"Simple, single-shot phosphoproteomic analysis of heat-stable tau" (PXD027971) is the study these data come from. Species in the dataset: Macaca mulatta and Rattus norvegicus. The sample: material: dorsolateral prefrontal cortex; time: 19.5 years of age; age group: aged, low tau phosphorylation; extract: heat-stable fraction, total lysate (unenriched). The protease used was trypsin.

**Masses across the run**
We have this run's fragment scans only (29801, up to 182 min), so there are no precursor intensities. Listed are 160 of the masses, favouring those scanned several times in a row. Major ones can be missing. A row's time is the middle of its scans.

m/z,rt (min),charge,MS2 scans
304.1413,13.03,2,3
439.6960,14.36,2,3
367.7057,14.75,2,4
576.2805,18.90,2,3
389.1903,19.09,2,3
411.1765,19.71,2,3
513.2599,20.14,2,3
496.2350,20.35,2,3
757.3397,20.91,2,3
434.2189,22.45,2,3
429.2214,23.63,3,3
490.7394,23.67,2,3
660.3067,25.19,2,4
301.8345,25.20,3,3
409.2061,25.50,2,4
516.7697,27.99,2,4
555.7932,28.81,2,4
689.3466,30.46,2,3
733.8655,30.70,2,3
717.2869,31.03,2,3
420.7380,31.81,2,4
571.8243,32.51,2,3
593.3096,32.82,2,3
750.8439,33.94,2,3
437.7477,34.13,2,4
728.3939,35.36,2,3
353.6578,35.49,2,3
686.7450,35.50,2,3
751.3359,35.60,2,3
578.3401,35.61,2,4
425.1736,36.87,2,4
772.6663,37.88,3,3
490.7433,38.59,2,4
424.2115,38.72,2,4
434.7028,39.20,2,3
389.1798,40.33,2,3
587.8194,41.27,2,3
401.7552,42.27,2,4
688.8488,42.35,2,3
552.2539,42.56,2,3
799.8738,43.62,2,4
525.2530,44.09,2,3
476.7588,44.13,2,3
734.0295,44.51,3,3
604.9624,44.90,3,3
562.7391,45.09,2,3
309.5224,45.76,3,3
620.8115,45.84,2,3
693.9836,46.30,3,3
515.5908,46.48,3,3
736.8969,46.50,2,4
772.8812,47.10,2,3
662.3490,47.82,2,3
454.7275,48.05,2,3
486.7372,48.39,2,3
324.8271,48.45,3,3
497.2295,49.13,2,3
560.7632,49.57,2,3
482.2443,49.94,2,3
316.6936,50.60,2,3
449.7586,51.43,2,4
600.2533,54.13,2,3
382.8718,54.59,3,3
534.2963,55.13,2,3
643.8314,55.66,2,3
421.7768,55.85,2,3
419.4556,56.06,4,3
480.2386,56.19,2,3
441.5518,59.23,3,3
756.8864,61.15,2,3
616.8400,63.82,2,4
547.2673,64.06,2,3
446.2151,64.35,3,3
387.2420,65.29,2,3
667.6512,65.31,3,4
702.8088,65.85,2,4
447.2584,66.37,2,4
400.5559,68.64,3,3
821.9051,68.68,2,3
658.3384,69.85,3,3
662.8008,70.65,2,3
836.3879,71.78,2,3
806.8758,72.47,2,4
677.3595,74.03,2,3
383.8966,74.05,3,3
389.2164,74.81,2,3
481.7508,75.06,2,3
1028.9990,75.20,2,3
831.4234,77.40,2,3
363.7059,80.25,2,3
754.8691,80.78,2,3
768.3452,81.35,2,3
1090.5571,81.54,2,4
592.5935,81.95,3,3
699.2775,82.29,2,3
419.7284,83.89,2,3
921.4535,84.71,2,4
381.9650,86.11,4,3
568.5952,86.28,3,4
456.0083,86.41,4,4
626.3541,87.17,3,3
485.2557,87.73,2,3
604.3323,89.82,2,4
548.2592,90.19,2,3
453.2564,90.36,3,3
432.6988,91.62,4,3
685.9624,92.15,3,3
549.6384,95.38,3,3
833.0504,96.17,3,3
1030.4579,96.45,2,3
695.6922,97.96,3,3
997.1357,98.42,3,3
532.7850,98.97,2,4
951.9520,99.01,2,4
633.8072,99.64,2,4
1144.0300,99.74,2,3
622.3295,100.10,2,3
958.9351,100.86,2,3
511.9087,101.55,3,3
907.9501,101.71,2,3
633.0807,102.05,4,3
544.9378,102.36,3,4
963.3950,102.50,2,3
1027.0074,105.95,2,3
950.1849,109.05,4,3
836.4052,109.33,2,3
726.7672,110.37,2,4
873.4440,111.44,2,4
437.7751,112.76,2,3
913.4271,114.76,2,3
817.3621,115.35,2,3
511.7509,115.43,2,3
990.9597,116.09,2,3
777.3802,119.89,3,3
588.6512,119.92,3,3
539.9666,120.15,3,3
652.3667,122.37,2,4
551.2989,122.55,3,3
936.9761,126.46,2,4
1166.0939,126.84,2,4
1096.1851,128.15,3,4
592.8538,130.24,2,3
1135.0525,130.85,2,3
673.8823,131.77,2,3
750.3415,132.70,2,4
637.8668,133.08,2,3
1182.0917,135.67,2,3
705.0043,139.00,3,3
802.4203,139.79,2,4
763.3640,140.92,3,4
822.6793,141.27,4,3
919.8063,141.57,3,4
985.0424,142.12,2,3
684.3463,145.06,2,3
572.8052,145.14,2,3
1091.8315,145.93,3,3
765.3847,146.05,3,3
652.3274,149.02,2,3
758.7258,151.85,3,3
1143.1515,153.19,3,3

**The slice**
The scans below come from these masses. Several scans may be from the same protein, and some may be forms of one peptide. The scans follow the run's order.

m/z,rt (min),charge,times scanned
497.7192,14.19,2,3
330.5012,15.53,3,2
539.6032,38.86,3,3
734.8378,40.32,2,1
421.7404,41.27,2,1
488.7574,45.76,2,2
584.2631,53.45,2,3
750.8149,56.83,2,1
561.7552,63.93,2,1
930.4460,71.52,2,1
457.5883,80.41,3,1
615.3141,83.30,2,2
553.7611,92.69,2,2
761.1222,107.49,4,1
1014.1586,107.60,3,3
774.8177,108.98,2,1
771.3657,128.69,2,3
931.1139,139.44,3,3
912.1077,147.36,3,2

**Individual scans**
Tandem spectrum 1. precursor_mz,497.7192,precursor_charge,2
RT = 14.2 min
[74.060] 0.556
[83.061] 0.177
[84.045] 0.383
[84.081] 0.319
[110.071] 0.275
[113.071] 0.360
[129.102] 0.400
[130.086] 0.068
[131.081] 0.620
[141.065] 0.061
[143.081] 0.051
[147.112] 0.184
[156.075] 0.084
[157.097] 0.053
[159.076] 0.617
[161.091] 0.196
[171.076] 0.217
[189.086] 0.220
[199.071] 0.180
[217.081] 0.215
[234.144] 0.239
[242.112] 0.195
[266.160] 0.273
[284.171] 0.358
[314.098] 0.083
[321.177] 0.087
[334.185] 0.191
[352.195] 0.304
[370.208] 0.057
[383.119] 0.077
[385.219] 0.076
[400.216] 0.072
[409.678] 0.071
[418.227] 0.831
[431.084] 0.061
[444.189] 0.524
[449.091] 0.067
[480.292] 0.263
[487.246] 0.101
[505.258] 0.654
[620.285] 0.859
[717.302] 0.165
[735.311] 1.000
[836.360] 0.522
Assignment: no confident match

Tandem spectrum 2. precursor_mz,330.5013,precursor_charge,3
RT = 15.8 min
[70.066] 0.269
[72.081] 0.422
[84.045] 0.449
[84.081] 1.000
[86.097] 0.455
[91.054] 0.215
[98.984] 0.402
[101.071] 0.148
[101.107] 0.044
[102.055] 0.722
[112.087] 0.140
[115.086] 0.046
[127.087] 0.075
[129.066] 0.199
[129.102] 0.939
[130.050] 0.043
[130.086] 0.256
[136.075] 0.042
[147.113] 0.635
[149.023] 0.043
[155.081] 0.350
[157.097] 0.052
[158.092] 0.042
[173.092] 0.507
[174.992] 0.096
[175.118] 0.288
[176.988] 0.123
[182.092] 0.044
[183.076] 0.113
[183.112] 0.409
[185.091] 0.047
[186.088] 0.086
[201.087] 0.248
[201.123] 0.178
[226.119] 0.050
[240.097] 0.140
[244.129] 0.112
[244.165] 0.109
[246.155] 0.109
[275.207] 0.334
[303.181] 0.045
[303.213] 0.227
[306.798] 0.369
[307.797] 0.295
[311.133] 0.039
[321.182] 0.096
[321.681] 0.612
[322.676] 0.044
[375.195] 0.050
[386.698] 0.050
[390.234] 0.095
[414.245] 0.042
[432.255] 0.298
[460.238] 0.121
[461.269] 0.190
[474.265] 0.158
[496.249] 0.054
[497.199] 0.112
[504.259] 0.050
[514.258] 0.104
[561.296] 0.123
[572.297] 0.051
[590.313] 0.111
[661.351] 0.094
Assignment: AEQAEADKK
Chance of being right: 99%
Other candidates: none found
From: Tropomyosin alpha-1 chain (Tpm1, P04692, Rattus norvegicus) (or a close relative)
Ion assignments:
| m/z | ion |
|---|---|
| 84.045 | immonium E-H2O |
| 84.081 | immonium K-NH3 |
| 101.071 | immonium Q |
| 101.107 | immonium K |
| 102.055 | immonium E |
| 129.102 | y1-H2O |
| 130.086 | y1-NH3 |
| 147.113 | y1 |
| 173.092 | a2 |
| 183.076 | b2-H2O |
| 201.087 | b2 |
| 275.207 | y2 |
| 311.133 | b3-H2O |
| 386.698 | y7-NH3^2 |
| 390.234 | y3 |
| 461.269 | y4 |
| 590.313 | y5 |
| 661.351 | y6 |

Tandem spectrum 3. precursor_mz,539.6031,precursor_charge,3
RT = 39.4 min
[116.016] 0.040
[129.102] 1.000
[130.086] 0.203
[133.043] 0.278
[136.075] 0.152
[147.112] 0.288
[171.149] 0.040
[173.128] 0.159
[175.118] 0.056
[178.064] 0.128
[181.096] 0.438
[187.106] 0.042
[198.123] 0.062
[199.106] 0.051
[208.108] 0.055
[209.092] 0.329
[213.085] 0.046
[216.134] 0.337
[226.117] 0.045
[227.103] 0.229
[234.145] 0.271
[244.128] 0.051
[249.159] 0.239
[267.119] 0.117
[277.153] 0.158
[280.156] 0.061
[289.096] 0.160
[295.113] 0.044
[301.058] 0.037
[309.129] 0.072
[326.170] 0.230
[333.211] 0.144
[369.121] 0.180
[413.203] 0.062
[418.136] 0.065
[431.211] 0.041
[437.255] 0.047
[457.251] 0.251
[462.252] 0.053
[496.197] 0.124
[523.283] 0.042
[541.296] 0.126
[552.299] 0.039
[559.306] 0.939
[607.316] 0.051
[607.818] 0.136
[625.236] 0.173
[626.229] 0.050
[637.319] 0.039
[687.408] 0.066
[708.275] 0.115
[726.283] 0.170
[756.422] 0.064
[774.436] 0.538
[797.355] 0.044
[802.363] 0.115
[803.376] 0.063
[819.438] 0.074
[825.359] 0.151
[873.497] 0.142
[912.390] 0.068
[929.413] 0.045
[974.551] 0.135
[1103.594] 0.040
Assignment: QPC[+57.0215]QETVSKPEVSK
Chance of being right: 99%
Other candidates: none found
From: Proline rich transmembrane protein 2 (PRRT2, F6YBL7)
Ion assignments:
| m/z | ion |
|---|---|
| 129.102 | y1-H2O |
| 130.086 | y1-NH3 |
| 133.043 | immonium C(cam) |
| 147.112 | y1 |
| 187.106 | VS internal |
| 198.123 | a2 |
| 199.106 | PE-CO internal |
| 208.108 | b2-H2O |
| 209.092 | b2-NH3 |
| 216.134 | y2-H2O |
| 226.117 | b2 |
| 227.103 | PE internal |
| 234.145 | y2 |
| 280.156 | y5^2 |
| 289.096 | C[+57.0215]Q internal |
| 326.170 | PEV internal |
| 333.211 | y3 |
| 369.121 | b3-NH3 |
| 413.203 | PEVS internal |
| 418.136 | C[+57.0215]QE internal |
| 437.255 | y8^2 |
| 462.252 | y4 |
| 496.197 | b4-H2O |
| 541.296 | y5-H2O |
| 552.299 | y10^2 |
| 559.306 | y5 |
| 607.316 | y11-H2O^2 |
| 607.818 | y11-NH3^2 |
| 625.236 | b5-H2O |
| 626.229 | b5-NH3 |
| 687.408 | y6 |
| 726.283 | b6-H2O |
| 756.422 | y7-H2O |
| 774.436 | y7 |
| 825.359 | b7-H2O |
| 873.497 | y8 |
| 912.390 | b8-H2O |
| 974.551 | y9 |
| 1103.594 | y10 |

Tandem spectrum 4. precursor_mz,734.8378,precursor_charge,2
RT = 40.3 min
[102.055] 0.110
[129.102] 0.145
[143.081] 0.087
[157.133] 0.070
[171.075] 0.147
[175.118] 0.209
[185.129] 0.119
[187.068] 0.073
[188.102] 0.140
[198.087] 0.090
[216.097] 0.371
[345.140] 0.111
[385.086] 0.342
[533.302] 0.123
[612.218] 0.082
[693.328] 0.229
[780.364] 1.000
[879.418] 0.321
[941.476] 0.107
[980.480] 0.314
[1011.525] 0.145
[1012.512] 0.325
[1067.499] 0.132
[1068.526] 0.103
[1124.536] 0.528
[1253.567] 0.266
Assignment: NTEGSTVSC[+57.0215]TGSIR
Chance of being right: 99%
Other candidates: none found
From: Phospholipid phosphatase-related protein type 4 (EGK_01000, G7MI48)
Ion assignments:
| m/z | ion |
|---|---|
| 102.055 | immonium E |
| 175.118 | y1 |
| 188.102 | a2 |
| 198.087 | b2-H2O |
| 216.097 | b2 |
| 345.140 | b3 |
| 533.302 | y5 |
| 693.328 | y6 |
| 780.364 | y7 |
| 980.480 | y9 |
| 1067.499 | y10 |
| 1124.536 | y11 |
| 1253.567 | y12 |

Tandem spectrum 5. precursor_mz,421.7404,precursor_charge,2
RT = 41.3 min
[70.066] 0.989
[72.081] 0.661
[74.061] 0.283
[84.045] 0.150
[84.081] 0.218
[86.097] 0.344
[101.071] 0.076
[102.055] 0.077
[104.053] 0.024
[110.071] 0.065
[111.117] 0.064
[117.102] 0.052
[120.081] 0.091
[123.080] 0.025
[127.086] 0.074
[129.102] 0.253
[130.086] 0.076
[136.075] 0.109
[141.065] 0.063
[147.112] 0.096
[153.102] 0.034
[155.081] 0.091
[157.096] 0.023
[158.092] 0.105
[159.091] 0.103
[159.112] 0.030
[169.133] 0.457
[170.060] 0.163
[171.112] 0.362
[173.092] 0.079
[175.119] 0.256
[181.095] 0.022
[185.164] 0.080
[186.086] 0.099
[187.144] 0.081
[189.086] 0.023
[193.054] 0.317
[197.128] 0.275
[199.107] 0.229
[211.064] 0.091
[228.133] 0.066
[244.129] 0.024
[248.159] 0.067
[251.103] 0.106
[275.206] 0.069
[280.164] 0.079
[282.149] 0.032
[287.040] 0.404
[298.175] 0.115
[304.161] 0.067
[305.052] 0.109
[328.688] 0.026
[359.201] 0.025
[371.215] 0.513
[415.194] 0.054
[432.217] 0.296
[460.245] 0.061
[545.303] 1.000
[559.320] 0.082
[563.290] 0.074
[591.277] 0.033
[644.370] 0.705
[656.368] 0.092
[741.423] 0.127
Assignment: TPVLQER
Chance of being right: 99%
Other candidates: none found
From: G protein-coupled receptor 158 (GPR158, F7H1N3)
Ion assignments:
| m/z | ion |
|---|---|
| 70.066 | immonium P |
| 72.081 | immonium V |
| 74.061 | a1 |
| 84.045 | immonium E-H2O |
| 86.097 | immonium L/I |
| 101.071 | immonium Q |
| 102.055 | immonium E |
| 158.092 | y1-NH3 |
| 169.133 | PV-CO internal |
| 171.112 | a2 |
| 175.119 | y1 |
| 181.095 | b2-H2O |
| 197.128 | PV internal |
| 199.107 | b2 |
| 280.164 | b3-H2O |
| 298.175 | b3 |
| 304.161 | y2 |
| 371.215 | y6^2 |
| 415.194 | y3-NH3 |
| 432.217 | y3 |
| 545.303 | y4 |
| 644.370 | y5 |
| 741.423 | y6 |

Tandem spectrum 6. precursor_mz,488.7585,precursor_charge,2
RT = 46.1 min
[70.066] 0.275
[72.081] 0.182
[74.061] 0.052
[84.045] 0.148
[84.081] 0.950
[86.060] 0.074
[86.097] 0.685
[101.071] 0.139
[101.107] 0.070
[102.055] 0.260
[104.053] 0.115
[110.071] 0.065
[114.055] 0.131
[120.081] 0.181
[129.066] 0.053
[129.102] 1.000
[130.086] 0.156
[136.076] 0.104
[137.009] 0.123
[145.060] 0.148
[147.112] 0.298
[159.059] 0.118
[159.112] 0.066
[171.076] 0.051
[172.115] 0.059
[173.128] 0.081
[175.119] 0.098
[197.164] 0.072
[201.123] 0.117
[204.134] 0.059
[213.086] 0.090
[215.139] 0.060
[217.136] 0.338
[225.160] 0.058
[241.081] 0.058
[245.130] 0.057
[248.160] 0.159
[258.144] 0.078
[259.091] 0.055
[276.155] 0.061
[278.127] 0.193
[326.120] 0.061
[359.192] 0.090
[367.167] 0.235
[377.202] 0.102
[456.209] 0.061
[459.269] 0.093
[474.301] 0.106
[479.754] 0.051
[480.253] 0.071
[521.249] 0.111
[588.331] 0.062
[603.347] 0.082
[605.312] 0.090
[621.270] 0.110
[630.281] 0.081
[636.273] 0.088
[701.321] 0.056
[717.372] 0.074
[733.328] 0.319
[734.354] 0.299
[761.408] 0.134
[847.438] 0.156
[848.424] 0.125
Assignment: not identified

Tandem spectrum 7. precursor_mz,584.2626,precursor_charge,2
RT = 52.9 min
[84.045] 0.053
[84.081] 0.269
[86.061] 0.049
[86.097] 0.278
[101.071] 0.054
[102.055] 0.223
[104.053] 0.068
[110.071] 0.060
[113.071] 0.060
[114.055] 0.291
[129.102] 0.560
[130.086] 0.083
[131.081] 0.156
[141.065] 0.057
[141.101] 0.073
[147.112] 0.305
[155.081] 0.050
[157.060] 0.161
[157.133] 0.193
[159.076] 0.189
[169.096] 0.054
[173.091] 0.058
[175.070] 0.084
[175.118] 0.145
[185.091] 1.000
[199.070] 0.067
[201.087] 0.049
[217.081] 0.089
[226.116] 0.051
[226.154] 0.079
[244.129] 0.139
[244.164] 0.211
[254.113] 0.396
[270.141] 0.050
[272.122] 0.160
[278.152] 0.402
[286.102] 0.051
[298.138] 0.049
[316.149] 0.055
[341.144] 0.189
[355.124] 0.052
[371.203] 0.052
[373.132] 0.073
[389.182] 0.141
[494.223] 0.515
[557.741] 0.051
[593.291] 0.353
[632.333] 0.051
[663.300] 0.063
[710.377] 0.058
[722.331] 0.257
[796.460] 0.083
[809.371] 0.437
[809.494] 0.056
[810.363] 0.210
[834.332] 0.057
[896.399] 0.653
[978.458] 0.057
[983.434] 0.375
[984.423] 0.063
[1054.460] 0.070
Assignment: [+42.0106]-AASSSEVSEMK
Chance of being right: 99%
Other candidates: none found
From: Proline rich transmembrane protein 2 (PRRT2, F6YBL7)
Ion assignments:
| m/z | ion |
|---|---|
| 84.045 | immonium E-H2O |
| 84.081 | immonium K-NH3 |
| 86.061 | a1 |
| 102.055 | immonium E |
| 104.053 | immonium M |
| 114.055 | b1 |
| 129.102 | y1-H2O |
| 130.086 | y1-NH3 |
| 131.081 | AS-CO internal |
| 141.065 | AS-H2O internal |
| 147.112 | y1 |
| 157.060 | SS-H2O internal |
| 159.076 | AS internal |
| 175.070 | SS internal |
| 185.091 | b2 |
| 199.070 | SE-H2O internal |
| 217.081 | SE internal |
| 244.129 | a3 |
| 254.113 | b3-H2O |
| 272.122 | b3 |
| 278.152 | y2 |
| 298.138 | SEV-H2O internal |
| 316.149 | SEV internal |
| 341.144 | b4-H2O |
| 389.182 | y3-H2O |
| 494.223 | y4 |
| 593.291 | y5 |
| 722.331 | y6 |
| 809.371 | y7 |
| 896.399 | y8 |
| 983.434 | y9 |
| 1054.460 | y10 |

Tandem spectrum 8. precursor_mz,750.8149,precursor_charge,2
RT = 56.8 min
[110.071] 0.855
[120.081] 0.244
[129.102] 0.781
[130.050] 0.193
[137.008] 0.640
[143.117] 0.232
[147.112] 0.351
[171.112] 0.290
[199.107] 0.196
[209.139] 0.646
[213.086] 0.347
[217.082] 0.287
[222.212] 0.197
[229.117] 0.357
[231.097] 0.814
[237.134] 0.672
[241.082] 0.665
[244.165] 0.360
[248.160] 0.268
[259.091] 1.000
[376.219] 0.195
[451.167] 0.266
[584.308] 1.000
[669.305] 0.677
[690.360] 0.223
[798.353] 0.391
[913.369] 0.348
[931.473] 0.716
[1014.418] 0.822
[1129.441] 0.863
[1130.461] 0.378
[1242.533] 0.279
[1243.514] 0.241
Assignment: EELDTDEYEETK
Chance of being right: 99%
Other candidates: none found
From: Protein LZIC (LZIC, G7MGT6)
Ion assignments:
| m/z | ion |
|---|---|
| 129.102 | y1-H2O |
| 147.112 | y1 |
| 217.082 | DT internal |
| 229.117 | LD internal |
| 231.097 | a2 |
| 241.082 | b2-H2O |
| 248.160 | y2 |
| 259.091 | b2 |
| 669.305 | y5 |
| 798.353 | y6 |
| 913.369 | y7 |
| 1014.418 | y8 |
| 1129.441 | y9 |
| 1242.533 | y10 |

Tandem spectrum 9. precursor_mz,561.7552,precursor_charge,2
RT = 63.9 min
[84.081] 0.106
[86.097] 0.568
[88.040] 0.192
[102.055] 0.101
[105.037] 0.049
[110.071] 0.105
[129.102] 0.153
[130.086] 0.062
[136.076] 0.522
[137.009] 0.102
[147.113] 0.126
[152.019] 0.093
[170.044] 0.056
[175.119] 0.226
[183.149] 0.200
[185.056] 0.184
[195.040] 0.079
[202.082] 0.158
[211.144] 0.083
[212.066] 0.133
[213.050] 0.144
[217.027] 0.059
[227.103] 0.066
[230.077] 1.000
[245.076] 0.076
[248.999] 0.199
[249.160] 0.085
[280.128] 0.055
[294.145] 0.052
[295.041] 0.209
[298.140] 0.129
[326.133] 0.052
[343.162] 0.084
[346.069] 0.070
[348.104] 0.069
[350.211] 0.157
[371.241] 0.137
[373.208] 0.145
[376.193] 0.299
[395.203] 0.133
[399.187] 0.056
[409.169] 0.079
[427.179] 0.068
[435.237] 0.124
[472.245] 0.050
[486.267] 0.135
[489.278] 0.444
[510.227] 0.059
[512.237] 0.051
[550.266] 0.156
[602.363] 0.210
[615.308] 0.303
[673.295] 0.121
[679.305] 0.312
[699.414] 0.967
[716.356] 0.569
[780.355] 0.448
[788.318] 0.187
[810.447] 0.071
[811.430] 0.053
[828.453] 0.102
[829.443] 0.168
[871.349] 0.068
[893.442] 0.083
Assignment: DNLTEDIM[+15.9949]R
Chance of being right: 90%
Other candidates: none found
From: Vimentin (VIM, G7N1N6)
Ion assignments:
| m/z | ion |
|---|---|
| 86.097 | immonium L/I |
| 88.040 | a1 |
| 102.055 | immonium E |
| 175.119 | y1 |
| 202.082 | a2 |
| 212.066 | b2-H2O |
| 213.050 | b2-NH3 |
| 230.077 | b2 |
| 326.133 | b3-NH3 |
| 343.162 | b3 |
| 371.241 | y3-CH4SO |
| 427.179 | b4-NH3 |
| 435.237 | y3 |
| 486.267 | y4-CH4SO |
| 550.266 | y4 |
| 615.308 | y5-CH4SO |
| 679.305 | y5 |
| 716.356 | y6-CH4SO |
| 780.355 | y6 |
| 829.443 | y7-CH4SO |
| 893.442 | y7 |

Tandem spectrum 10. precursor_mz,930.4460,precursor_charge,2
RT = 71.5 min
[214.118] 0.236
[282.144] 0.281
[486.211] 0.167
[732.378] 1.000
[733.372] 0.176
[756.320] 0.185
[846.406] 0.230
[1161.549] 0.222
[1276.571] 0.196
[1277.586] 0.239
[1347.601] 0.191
Assignment: VNPTTAN[+0.9840]SDLNPGATQMK
Chance of being right: 85%
Other candidates: none of these 15%
From: G protein-coupled receptor 158 (GPR158, F7H1N3)
Ion assignments:
| m/z | ion |
|---|---|
| 214.118 | b2 |
| 846.406 | y8 |
| 1161.549 | y11 |
| 1276.571 | y12 |
| 1347.601 | y13 |

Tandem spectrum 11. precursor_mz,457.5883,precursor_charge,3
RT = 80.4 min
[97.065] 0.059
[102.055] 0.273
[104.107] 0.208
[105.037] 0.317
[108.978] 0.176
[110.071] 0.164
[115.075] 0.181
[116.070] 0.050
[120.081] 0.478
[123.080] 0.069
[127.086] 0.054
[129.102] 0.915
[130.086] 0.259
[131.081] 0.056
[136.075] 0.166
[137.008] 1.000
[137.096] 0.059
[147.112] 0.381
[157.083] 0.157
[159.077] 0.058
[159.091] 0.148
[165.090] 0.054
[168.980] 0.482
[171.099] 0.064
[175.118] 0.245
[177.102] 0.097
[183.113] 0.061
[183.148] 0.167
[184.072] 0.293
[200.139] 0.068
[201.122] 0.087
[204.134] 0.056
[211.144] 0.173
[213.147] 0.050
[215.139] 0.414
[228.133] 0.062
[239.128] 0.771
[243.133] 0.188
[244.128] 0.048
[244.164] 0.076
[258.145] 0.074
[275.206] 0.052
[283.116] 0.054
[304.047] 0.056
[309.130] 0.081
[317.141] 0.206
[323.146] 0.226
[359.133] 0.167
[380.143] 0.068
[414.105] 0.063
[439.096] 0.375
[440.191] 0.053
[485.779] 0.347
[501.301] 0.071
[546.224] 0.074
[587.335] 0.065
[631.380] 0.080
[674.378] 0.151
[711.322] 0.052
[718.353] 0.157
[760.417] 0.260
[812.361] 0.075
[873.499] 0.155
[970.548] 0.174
Assignment: IEGTPLEDIQKK
Chance of being right: 99%
Other candidates: none found
From: NADH dehydrogenase [ubiquinone] 1 beta subcomplex subunit 3 (NDUFB3, F6VFX1)
Ion assignments:
| m/z | ion |
|---|---|
| 102.055 | immonium E |
| 129.102 | y1-H2O |
| 130.086 | y1-NH3 |
| 147.112 | y1 |
| 215.139 | a2 |
| 243.133 | b2 |
| 275.206 | y2 |
| 485.779 | y8^2 |
| 631.380 | y5 |
| 760.417 | y6 |
| 873.499 | y7 |
| 970.548 | y8 |

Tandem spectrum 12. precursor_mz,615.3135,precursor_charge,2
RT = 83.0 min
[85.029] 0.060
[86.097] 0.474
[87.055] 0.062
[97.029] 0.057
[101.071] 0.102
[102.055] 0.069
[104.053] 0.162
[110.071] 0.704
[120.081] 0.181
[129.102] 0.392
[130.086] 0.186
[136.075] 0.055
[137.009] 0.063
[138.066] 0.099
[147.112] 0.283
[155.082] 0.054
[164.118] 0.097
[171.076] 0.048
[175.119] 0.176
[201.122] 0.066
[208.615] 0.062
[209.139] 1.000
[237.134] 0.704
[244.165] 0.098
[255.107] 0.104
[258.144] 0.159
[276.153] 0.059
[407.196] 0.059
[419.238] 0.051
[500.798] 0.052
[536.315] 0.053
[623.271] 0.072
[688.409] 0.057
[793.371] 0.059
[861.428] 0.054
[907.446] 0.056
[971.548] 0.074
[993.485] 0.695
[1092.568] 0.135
Assignment: HVSIVASEMEK
Chance of being right: 99%
Other candidates: none found
From: G protein-coupled receptor 158 (GPR158, F7H1N3)
Ion assignments:
| m/z | ion |
|---|---|
| 86.097 | immonium L/I |
| 102.055 | immonium E |
| 104.053 | immonium M |
| 110.071 | immonium H |
| 129.102 | y1-H2O |
| 130.086 | y1-NH3 |
| 147.112 | y1 |
| 201.122 | SI internal |
| 209.139 | a2 |
| 237.134 | b2 |
| 258.144 | y2-H2O |
| 276.153 | y2 |
| 407.196 | y3 |
| 419.238 | b4-H2O |
| 536.315 | b5 |
| 623.271 | y5 |
| 793.371 | y7 |
| 993.485 | y9 |
| 1092.568 | y10 |

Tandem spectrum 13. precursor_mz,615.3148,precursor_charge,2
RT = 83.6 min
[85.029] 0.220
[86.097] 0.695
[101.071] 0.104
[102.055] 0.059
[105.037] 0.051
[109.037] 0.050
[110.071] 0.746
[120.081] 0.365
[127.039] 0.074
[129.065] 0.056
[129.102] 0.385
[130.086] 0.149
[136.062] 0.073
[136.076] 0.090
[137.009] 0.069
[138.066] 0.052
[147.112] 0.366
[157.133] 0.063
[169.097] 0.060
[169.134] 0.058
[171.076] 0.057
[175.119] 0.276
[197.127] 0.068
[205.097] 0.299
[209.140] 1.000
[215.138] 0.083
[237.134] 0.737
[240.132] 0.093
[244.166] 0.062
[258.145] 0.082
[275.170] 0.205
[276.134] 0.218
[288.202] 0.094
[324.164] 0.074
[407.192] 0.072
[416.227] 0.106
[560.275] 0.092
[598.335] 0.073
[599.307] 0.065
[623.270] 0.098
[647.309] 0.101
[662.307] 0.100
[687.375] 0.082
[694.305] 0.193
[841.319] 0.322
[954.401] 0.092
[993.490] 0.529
Same precursor as scan 12. Recurring here: that scan's b2, y1, y3, y5 and y9.
Assignment: HVSIVASEMEK
Chance of being right: 99%
Other candidates: none found
From: G protein-coupled receptor 158 (GPR158, F7H1N3)
Ion assignments:
| m/z | ion |
|---|---|
| 86.097 | immonium L/I |
| 102.055 | immonium E |
| 110.071 | immonium H |
| 129.102 | y1-H2O |
| 130.086 | y1-NH3 |
| 147.112 | y1 |
| 209.140 | a2 |
| 237.134 | b2 |
| 258.145 | y2-H2O |
| 324.164 | b3 |
| 407.192 | y3 |
| 623.270 | y5 |
| 694.305 | y6 |
| 993.490 | y9 |

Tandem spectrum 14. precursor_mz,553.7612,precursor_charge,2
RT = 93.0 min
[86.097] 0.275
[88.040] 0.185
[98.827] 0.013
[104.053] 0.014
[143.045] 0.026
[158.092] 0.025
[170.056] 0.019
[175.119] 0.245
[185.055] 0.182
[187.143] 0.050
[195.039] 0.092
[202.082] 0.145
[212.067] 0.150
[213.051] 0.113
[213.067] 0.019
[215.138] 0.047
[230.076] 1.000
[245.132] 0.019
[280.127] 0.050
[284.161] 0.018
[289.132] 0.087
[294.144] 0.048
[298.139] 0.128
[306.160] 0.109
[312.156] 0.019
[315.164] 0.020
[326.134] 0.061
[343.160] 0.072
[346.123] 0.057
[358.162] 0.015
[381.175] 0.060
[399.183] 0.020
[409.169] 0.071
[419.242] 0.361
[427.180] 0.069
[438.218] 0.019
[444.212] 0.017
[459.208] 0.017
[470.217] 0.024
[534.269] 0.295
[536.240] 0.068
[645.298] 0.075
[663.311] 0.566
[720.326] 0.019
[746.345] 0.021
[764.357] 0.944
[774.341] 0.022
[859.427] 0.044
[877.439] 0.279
Against scan 9, this peptide measures about 15.99 Da lighter. Recurring here: that scan's b2, b3 and y1. Moved by the same mass: scan 9's y3 to 419.242, y4 to 534.269, y5 to 663.311, y6 to 764.357, y7 to 877.439.
Assignment: DNLTEDIMR
Chance of being right: 99%
Other candidates: none found
From: Vimentin (VIM, G7N1N6)
Ion assignments:
| m/z | ion |
|---|---|
| 86.097 | immonium L/I |
| 88.040 | a1 |
| 104.053 | immonium M |
| 158.092 | y1-NH3 |
| 175.119 | y1 |
| 187.143 | LT-CO internal |
| 202.082 | a2 |
| 212.067 | b2-H2O |
| 213.051 | b2-NH3 |
| 213.067 | b2-H2O M+1 |
| 215.138 | LT internal |
| 230.076 | b2 |
| 245.132 | IM internal |
| 289.132 | y2-NH3 |
| 306.160 | y2 |
| 315.164 | a3 |
| 326.134 | b3-NH3 |
| 343.160 | b3 |
| 346.123 | TED internal |
| 358.162 | EDI internal |
| 419.242 | y3 |
| 427.180 | b4-NH3 |
| 444.212 | b4 |
| 459.208 | LTED internal |
| 534.269 | y4 |
| 645.298 | y5-H2O |
| 663.311 | y5 |
| 746.345 | y6-H2O |
| 764.357 | y6 |
| 859.427 | y7-H2O |
| 877.439 | y7 |

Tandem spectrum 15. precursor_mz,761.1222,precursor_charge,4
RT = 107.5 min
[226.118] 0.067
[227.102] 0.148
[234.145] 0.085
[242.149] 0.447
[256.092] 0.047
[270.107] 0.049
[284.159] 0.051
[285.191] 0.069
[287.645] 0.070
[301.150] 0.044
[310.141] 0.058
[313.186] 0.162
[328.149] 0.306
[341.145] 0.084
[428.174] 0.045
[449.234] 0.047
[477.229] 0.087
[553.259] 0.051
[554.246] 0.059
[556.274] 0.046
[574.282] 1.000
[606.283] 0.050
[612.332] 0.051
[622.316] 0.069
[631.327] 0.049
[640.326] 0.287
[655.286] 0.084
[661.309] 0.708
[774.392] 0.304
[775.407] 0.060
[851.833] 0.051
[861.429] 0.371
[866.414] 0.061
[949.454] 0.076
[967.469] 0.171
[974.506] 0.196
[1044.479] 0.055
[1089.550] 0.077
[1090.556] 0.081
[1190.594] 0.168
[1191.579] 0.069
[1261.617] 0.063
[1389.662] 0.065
Assignment: AGLAPETPETPAGASETAQATDLSLSPGGESK at M+1
Chance of being right: 99%
Other candidates: none found
From: Proline rich transmembrane protein 2 (PRRT2, F6YBL7)
Ion assignments:
| m/z | ion |
|---|---|
| 226.118 | PAG internal |
| 227.102 | PE internal |
| 234.145 | y2 |
| 242.149 | b3 |
| 285.191 | a4 |
| 287.645 | y6^2 |
| 301.150 | TAQ internal |
| 310.141 | PET-H2O internal |
| 313.186 | b4 |
| 328.149 | PET internal |
| 341.145 | PGGE internal |
| 428.174 | PGGES internal |
| 477.229 | y5 |
| 553.259 | PETPAG internal |
| 554.246 | PETPE internal |
| 556.274 | y6-H2O |
| 574.282 | y6 |
| 612.332 | a7 |
| 622.316 | b7-H2O |
| 631.327 | y13^2 |
| 640.326 | b7 |
| 655.286 | PETPET internal |
| 661.309 | y7 |
| 774.392 | y8 |
| 861.429 | y9 |
| 866.414 | b9 |
| 949.454 | b10-H2O |
| 967.469 | b10 |
| 974.506 | y10 |
| 1089.550 | y11 |
| 1090.556 | y11 M+1 |
| 1190.594 | y12 |
| 1261.617 | y13 |
| 1389.662 | y14 |

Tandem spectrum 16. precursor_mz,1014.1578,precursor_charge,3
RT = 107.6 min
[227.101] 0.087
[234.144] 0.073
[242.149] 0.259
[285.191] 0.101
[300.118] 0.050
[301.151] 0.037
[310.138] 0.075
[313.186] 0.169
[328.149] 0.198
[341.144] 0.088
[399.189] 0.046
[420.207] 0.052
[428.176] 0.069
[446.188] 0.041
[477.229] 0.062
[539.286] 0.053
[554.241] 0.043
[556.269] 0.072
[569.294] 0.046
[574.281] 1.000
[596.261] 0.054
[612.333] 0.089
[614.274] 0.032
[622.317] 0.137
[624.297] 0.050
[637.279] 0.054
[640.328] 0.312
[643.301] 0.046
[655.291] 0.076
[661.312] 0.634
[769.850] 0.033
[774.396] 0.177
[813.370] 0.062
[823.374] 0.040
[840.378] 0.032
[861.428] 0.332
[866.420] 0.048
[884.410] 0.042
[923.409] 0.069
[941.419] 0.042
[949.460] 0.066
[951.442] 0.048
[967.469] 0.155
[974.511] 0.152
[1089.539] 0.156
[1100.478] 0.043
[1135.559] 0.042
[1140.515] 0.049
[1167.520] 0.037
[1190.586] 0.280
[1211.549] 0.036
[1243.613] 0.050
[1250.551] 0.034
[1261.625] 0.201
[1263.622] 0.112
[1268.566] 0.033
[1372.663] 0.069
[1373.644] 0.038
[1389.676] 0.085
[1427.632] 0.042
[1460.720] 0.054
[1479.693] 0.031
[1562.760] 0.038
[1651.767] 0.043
Assignment: AGLAPETPETPAGASETAQATDLSLSPGGESK
Chance of being right: 99%
Other candidates: none found
From: Proline rich transmembrane protein 2 (PRRT2, F6YBL7)
Ion assignments:
| m/z | ion |
|---|---|
| 227.101 | PE internal |
| 234.144 | y2 |
| 242.149 | b3 |
| 285.191 | a4 |
| 301.151 | TAQ internal |
| 310.138 | PET-H2O internal |
| 313.186 | b4 |
| 328.149 | PET internal |
| 341.144 | PGGE internal |
| 399.189 | APET internal |
| 420.207 | y4 |
| 428.176 | PGGES internal |
| 477.229 | y5 |
| 554.241 | PETPE internal |
| 556.269 | y6-H2O |
| 574.281 | y6 |
| 612.333 | a7 |
| 622.317 | b7-H2O |
| 640.328 | b7 |
| 643.301 | y7-H2O |
| 655.291 | PETPET internal |
| 661.312 | y7 |
| 774.396 | y8 |
| 861.428 | y9 |
| 866.420 | b9 |
| 949.460 | b10-H2O |
| 967.469 | b10 |
| 974.511 | y10 |
| 1089.539 | y11 |
| 1135.559 | b12 |
| 1190.586 | y12 |
| 1243.613 | y13-H2O |
| 1261.625 | y13 |
| 1263.622 | b14 |
| 1372.663 | y14-NH3 |
| 1389.676 | y14 |
| 1460.720 | y15 |
| 1479.693 | b16 |
| 1651.767 | b18 |

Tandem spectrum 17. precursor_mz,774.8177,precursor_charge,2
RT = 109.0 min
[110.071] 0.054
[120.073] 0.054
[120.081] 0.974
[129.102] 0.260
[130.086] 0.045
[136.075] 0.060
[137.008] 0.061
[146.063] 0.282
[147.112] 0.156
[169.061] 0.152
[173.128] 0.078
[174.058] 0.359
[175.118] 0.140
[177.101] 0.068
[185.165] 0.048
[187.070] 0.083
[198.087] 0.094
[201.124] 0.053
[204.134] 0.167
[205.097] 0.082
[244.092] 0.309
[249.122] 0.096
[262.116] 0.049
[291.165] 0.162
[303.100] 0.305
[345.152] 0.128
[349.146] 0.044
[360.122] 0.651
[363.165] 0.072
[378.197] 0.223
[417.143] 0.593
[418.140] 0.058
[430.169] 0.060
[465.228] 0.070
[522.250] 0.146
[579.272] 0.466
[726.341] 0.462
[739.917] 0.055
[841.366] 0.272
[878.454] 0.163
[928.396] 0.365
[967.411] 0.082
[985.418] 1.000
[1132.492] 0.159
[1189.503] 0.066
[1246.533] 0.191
Assignment: [+42.0106]-MEGGFGSDFGGSSSGK
Chance of being right: 99%
Other candidates: none found
From: Mitochondrial import inner membrane translocase subunit (TIMM13, F6R7Z6)
Ion assignments:
| m/z | ion |
|---|---|
| 120.081 | immonium F |
| 129.102 | y1-H2O |
| 130.086 | y1-NH3 |
| 146.063 | a1 |
| 147.112 | y1 |
| 169.061 | EG-H2O internal |
| 174.058 | b1 |
| 177.101 | GF-CO internal |
| 187.070 | EG internal |
| 204.134 | y2 |
| 205.097 | GF internal |
| 244.092 | EGG internal |
| 262.116 | GGF internal |
| 291.165 | y3 |
| 303.100 | b2 |
| 360.122 | b3 |
| 378.197 | y4 |
| 417.143 | b4 |
| 465.228 | y5 |
| 522.250 | y6 |
| 579.272 | y7 |
| 726.341 | y8 |
| 841.366 | y9 |
| 928.396 | y10 |
| 967.411 | y11-H2O |
| 985.418 | y11 |
| 1132.492 | y12 |
| 1189.503 | y13 |
| 1246.533 | y14 |

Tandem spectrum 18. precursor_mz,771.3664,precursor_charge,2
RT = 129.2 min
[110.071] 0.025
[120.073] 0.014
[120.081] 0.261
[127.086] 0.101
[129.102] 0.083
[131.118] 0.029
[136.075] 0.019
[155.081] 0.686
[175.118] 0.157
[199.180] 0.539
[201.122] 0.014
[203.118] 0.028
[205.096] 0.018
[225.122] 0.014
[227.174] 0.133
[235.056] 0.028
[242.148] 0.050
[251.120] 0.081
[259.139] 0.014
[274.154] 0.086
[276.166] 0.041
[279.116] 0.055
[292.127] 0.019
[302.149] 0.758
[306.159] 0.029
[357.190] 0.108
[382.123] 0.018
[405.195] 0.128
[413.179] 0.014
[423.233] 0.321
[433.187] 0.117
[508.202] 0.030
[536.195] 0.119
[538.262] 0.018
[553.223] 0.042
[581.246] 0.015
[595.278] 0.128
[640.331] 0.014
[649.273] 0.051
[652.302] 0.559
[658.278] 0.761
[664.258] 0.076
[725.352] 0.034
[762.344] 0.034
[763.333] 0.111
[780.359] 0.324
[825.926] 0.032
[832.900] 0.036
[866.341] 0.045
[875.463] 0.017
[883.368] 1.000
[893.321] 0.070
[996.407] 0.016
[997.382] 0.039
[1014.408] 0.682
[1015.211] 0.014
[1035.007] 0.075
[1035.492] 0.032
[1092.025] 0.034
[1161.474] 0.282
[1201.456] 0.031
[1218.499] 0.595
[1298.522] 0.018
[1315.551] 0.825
Assignment: IIPGFMCQGGDFTR
Chance of being right: 99%
Other candidates: none found
From: Peptidyl-prolyl cis-trans isomerase A (PPIA, P62940)
Ion assignments:
| m/z | ion |
|---|---|
| 120.081 | immonium F |
| 127.086 | PG-CO internal |
| 155.081 | PG internal |
| 175.118 | y1 |
| 199.180 | a2 |
| 205.096 | GF internal |
| 227.174 | b2 |
| 235.056 | MC internal |
| 251.120 | FM-CO internal |
| 259.139 | y2-NH3 |
| 276.166 | y2 |
| 279.116 | FM internal |
| 302.149 | PGF internal |
| 382.123 | FMC internal |
| 423.233 | y3 |
| 433.187 | y8-H2O^2 |
| 536.195 | PGFMC internal |
| 538.262 | y4 |
| 581.246 | y10^2 |
| 595.278 | y5 |
| 649.273 | y12-H2O^2 |
| 652.302 | y6 |
| 658.278 | y12^2 |
| 664.258 | PGFMCQ internal |
| 762.344 | y7-H2O |
| 763.333 | y7-NH3 |
| 780.359 | y7 |
| 866.341 | y8-NH3 |
| 883.368 | y8 |
| 996.407 | y9-H2O |
| 997.382 | y9-NH3 |
| 1014.408 | y9 |
| 1161.474 | y10 |
| 1218.499 | y11 |
| 1298.522 | y12-NH3 |
| 1315.551 | y12 |

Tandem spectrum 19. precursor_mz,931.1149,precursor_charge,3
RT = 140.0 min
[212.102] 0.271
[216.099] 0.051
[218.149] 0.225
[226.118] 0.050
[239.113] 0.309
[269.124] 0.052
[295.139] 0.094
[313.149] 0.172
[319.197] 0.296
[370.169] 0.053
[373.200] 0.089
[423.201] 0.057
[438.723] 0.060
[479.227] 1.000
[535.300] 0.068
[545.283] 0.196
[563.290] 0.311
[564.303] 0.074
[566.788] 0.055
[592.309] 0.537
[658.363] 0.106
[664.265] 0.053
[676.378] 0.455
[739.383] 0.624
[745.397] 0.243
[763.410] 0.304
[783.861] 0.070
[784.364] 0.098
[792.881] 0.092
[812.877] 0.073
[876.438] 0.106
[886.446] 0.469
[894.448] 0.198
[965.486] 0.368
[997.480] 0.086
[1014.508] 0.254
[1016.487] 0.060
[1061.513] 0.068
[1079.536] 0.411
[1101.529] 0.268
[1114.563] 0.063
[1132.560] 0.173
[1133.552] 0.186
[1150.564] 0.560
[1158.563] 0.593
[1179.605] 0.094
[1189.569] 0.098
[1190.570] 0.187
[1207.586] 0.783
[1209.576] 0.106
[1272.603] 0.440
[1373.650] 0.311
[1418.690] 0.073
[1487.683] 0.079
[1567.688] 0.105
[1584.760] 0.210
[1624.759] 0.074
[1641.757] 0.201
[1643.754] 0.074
Assignment: HTGPGILSMANAGPNTNGSQFFIC[+57.0215]TAK
Chance of being right: 99%
Other candidates: none found
From: Peptidyl-prolyl cis-trans isomerase A (PPIA, P62940)
Ion assignments:
| m/z | ion |
|---|---|
| 212.102 | PN internal |
| 216.099 | NT internal |
| 218.149 | y2 |
| 226.118 | AGP internal |
| 239.113 | b2 |
| 269.124 | GPN internal |
| 295.139 | PNT-H2O internal |
| 313.149 | PNT internal |
| 319.197 | y3 |
| 370.169 | GPNT internal |
| 373.200 | b8-H2O^2 |
| 423.201 | QFF internal |
| 438.723 | b9-H2O^2 |
| 479.227 | y4 |
| 535.300 | a6 |
| 545.283 | b6-H2O |
| 563.290 | b6 |
| 566.788 | b12-H2O^2 |
| 592.309 | y5 |
| 658.363 | b7-H2O |
| 676.378 | b7 |
| 739.383 | y6 |
| 745.397 | b8-H2O |
| 763.410 | b8 |
| 783.861 | y14-H2O^2 |
| 784.364 | y14-NH3^2 |
| 792.881 | y14^2 |
| 812.877 | y15-NH3^2 |
| 876.438 | b9-H2O |
| 886.446 | y7 |
| 894.448 | b9 |
| 965.486 | b10 |
| 997.480 | y8-NH3 |
| 1014.508 | y8 |
| 1061.513 | b11-H2O |
| 1079.536 | b11 |
| 1101.529 | y9 |
| 1132.560 | b12-H2O |
| 1133.552 | b12-NH3 |
| 1150.564 | b12 |
| 1158.563 | y10 |
| 1189.569 | b13-H2O |
| 1190.570 | b13-NH3 |
| 1207.586 | b13 |
| 1272.603 | y11 |
| 1373.650 | y12 |
| 1418.690 | b15 |
| 1487.683 | y13 |
| 1584.760 | y14 |
| 1624.759 | y15-NH3 |
| 1641.757 | y15 |

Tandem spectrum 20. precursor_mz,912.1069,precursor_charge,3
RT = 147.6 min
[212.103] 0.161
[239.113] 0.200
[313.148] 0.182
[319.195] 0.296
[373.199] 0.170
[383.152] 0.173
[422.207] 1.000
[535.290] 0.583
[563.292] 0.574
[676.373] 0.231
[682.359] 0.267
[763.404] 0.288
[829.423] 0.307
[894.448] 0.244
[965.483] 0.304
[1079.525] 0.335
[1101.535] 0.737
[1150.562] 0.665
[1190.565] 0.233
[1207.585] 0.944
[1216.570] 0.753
Compared with scan 19, this peptide measures about 57.02 Da lighter. The peaks in common include scan 19's b7, b8, b9, b10, b11, b12, b13 and y3. Shifted by that mass: scan 19's y4 to 422.207, y5 to 535.290, y6 to 682.359, y7 to 829.423, y10 to 1101.535.
Assignment: HTGPGILSMANAGPNTNGSQFFICTAK
Chance of being right: 99%
Other candidates: none found
From: Peptidyl-prolyl cis-trans isomerase A (PPIA, P62940)
Ion assignments:
| m/z | ion |
|---|---|
| 212.103 | PN internal |
| 239.113 | b2 |
| 313.148 | PNT internal |
| 319.195 | y3 |
| 373.199 | b8-H2O^2 |
| 422.207 | y4 |
| 535.290 | y5 |
| 563.292 | b6 |
| 676.373 | b7 |
| 682.359 | y6 |
| 763.404 | b8 |
| 829.423 | y7 |
| 894.448 | b9 |
| 965.483 | b10 |
| 1079.525 | b11 |
| 1101.535 | y10 |
| 1150.562 | b12 |
| 1190.565 | b13-NH3 |
| 1207.585 | b13 |

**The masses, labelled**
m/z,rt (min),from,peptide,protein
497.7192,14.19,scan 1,unlabelled,-
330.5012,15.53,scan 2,AEQAEADKK,Tpm1 (or a close relative)
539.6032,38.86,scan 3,QPC[+57.0215]QETVSKPEVSK,PRRT2
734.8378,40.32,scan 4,NTEGSTVSC[+57.0215]TGSIR,Phospholipid phosphatase-related protein type 4 (G7MI48)
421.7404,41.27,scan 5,TPVLQER,GPR158
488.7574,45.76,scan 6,unlabelled,-
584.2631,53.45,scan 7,[+42.0106]-AASSSEVSEMK,PRRT2
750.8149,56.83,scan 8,EELDTDEYEETK,LZIC
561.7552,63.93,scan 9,DNLTEDIM[+15.9949]R,VIM
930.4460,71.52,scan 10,VNPTTAN[+0.9840]SDLNPGATQMK,GPR158
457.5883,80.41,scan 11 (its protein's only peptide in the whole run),IEGTPLEDIQKK,NDUFB3 (rests on one peptide)
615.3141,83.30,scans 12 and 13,HVSIVASEMEK,GPR158
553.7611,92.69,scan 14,DNLTEDIMR,VIM
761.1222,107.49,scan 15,AGLAPETPETPAGASETAQATDLSLSPGGESK at M+1,PRRT2
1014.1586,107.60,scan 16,AGLAPETPETPAGASETAQATDLSLSPGGESK,PRRT2
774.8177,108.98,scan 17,[+42.0106]-MEGGFGSDFGGSSSGK,TIMM13
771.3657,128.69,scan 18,IIPGFMCQGGDFTR,PPIA
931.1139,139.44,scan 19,HTGPGILSMANAGPNTNGSQFFIC[+57.0215]TAK,PPIA
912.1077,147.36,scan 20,HTGPGILSMANAGPNTNGSQFFICTAK,PPIA

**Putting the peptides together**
- Scans 3, 7, 15 and 16: 3 peptides of Proline rich transmembrane protein 2 (PRRT2, F6YBL7). These scans cover residues 2-12, 65-96 and 103-116 of its 340 residues.
- Scans 5, 10, 12 and 13: 3 peptides of G protein-coupled receptor 158 (GPR158, F7H1N3). These scans cover residues 981-998, 1028-1038 and 1092-1098 of its 1214 residues.
- Scans 18, 19 and 20: 2 peptides of Peptidyl-prolyl cis-trans isomerase A (PPIA, P62940). These scans cover residues 56-69 and 92-118 of its 165 residues.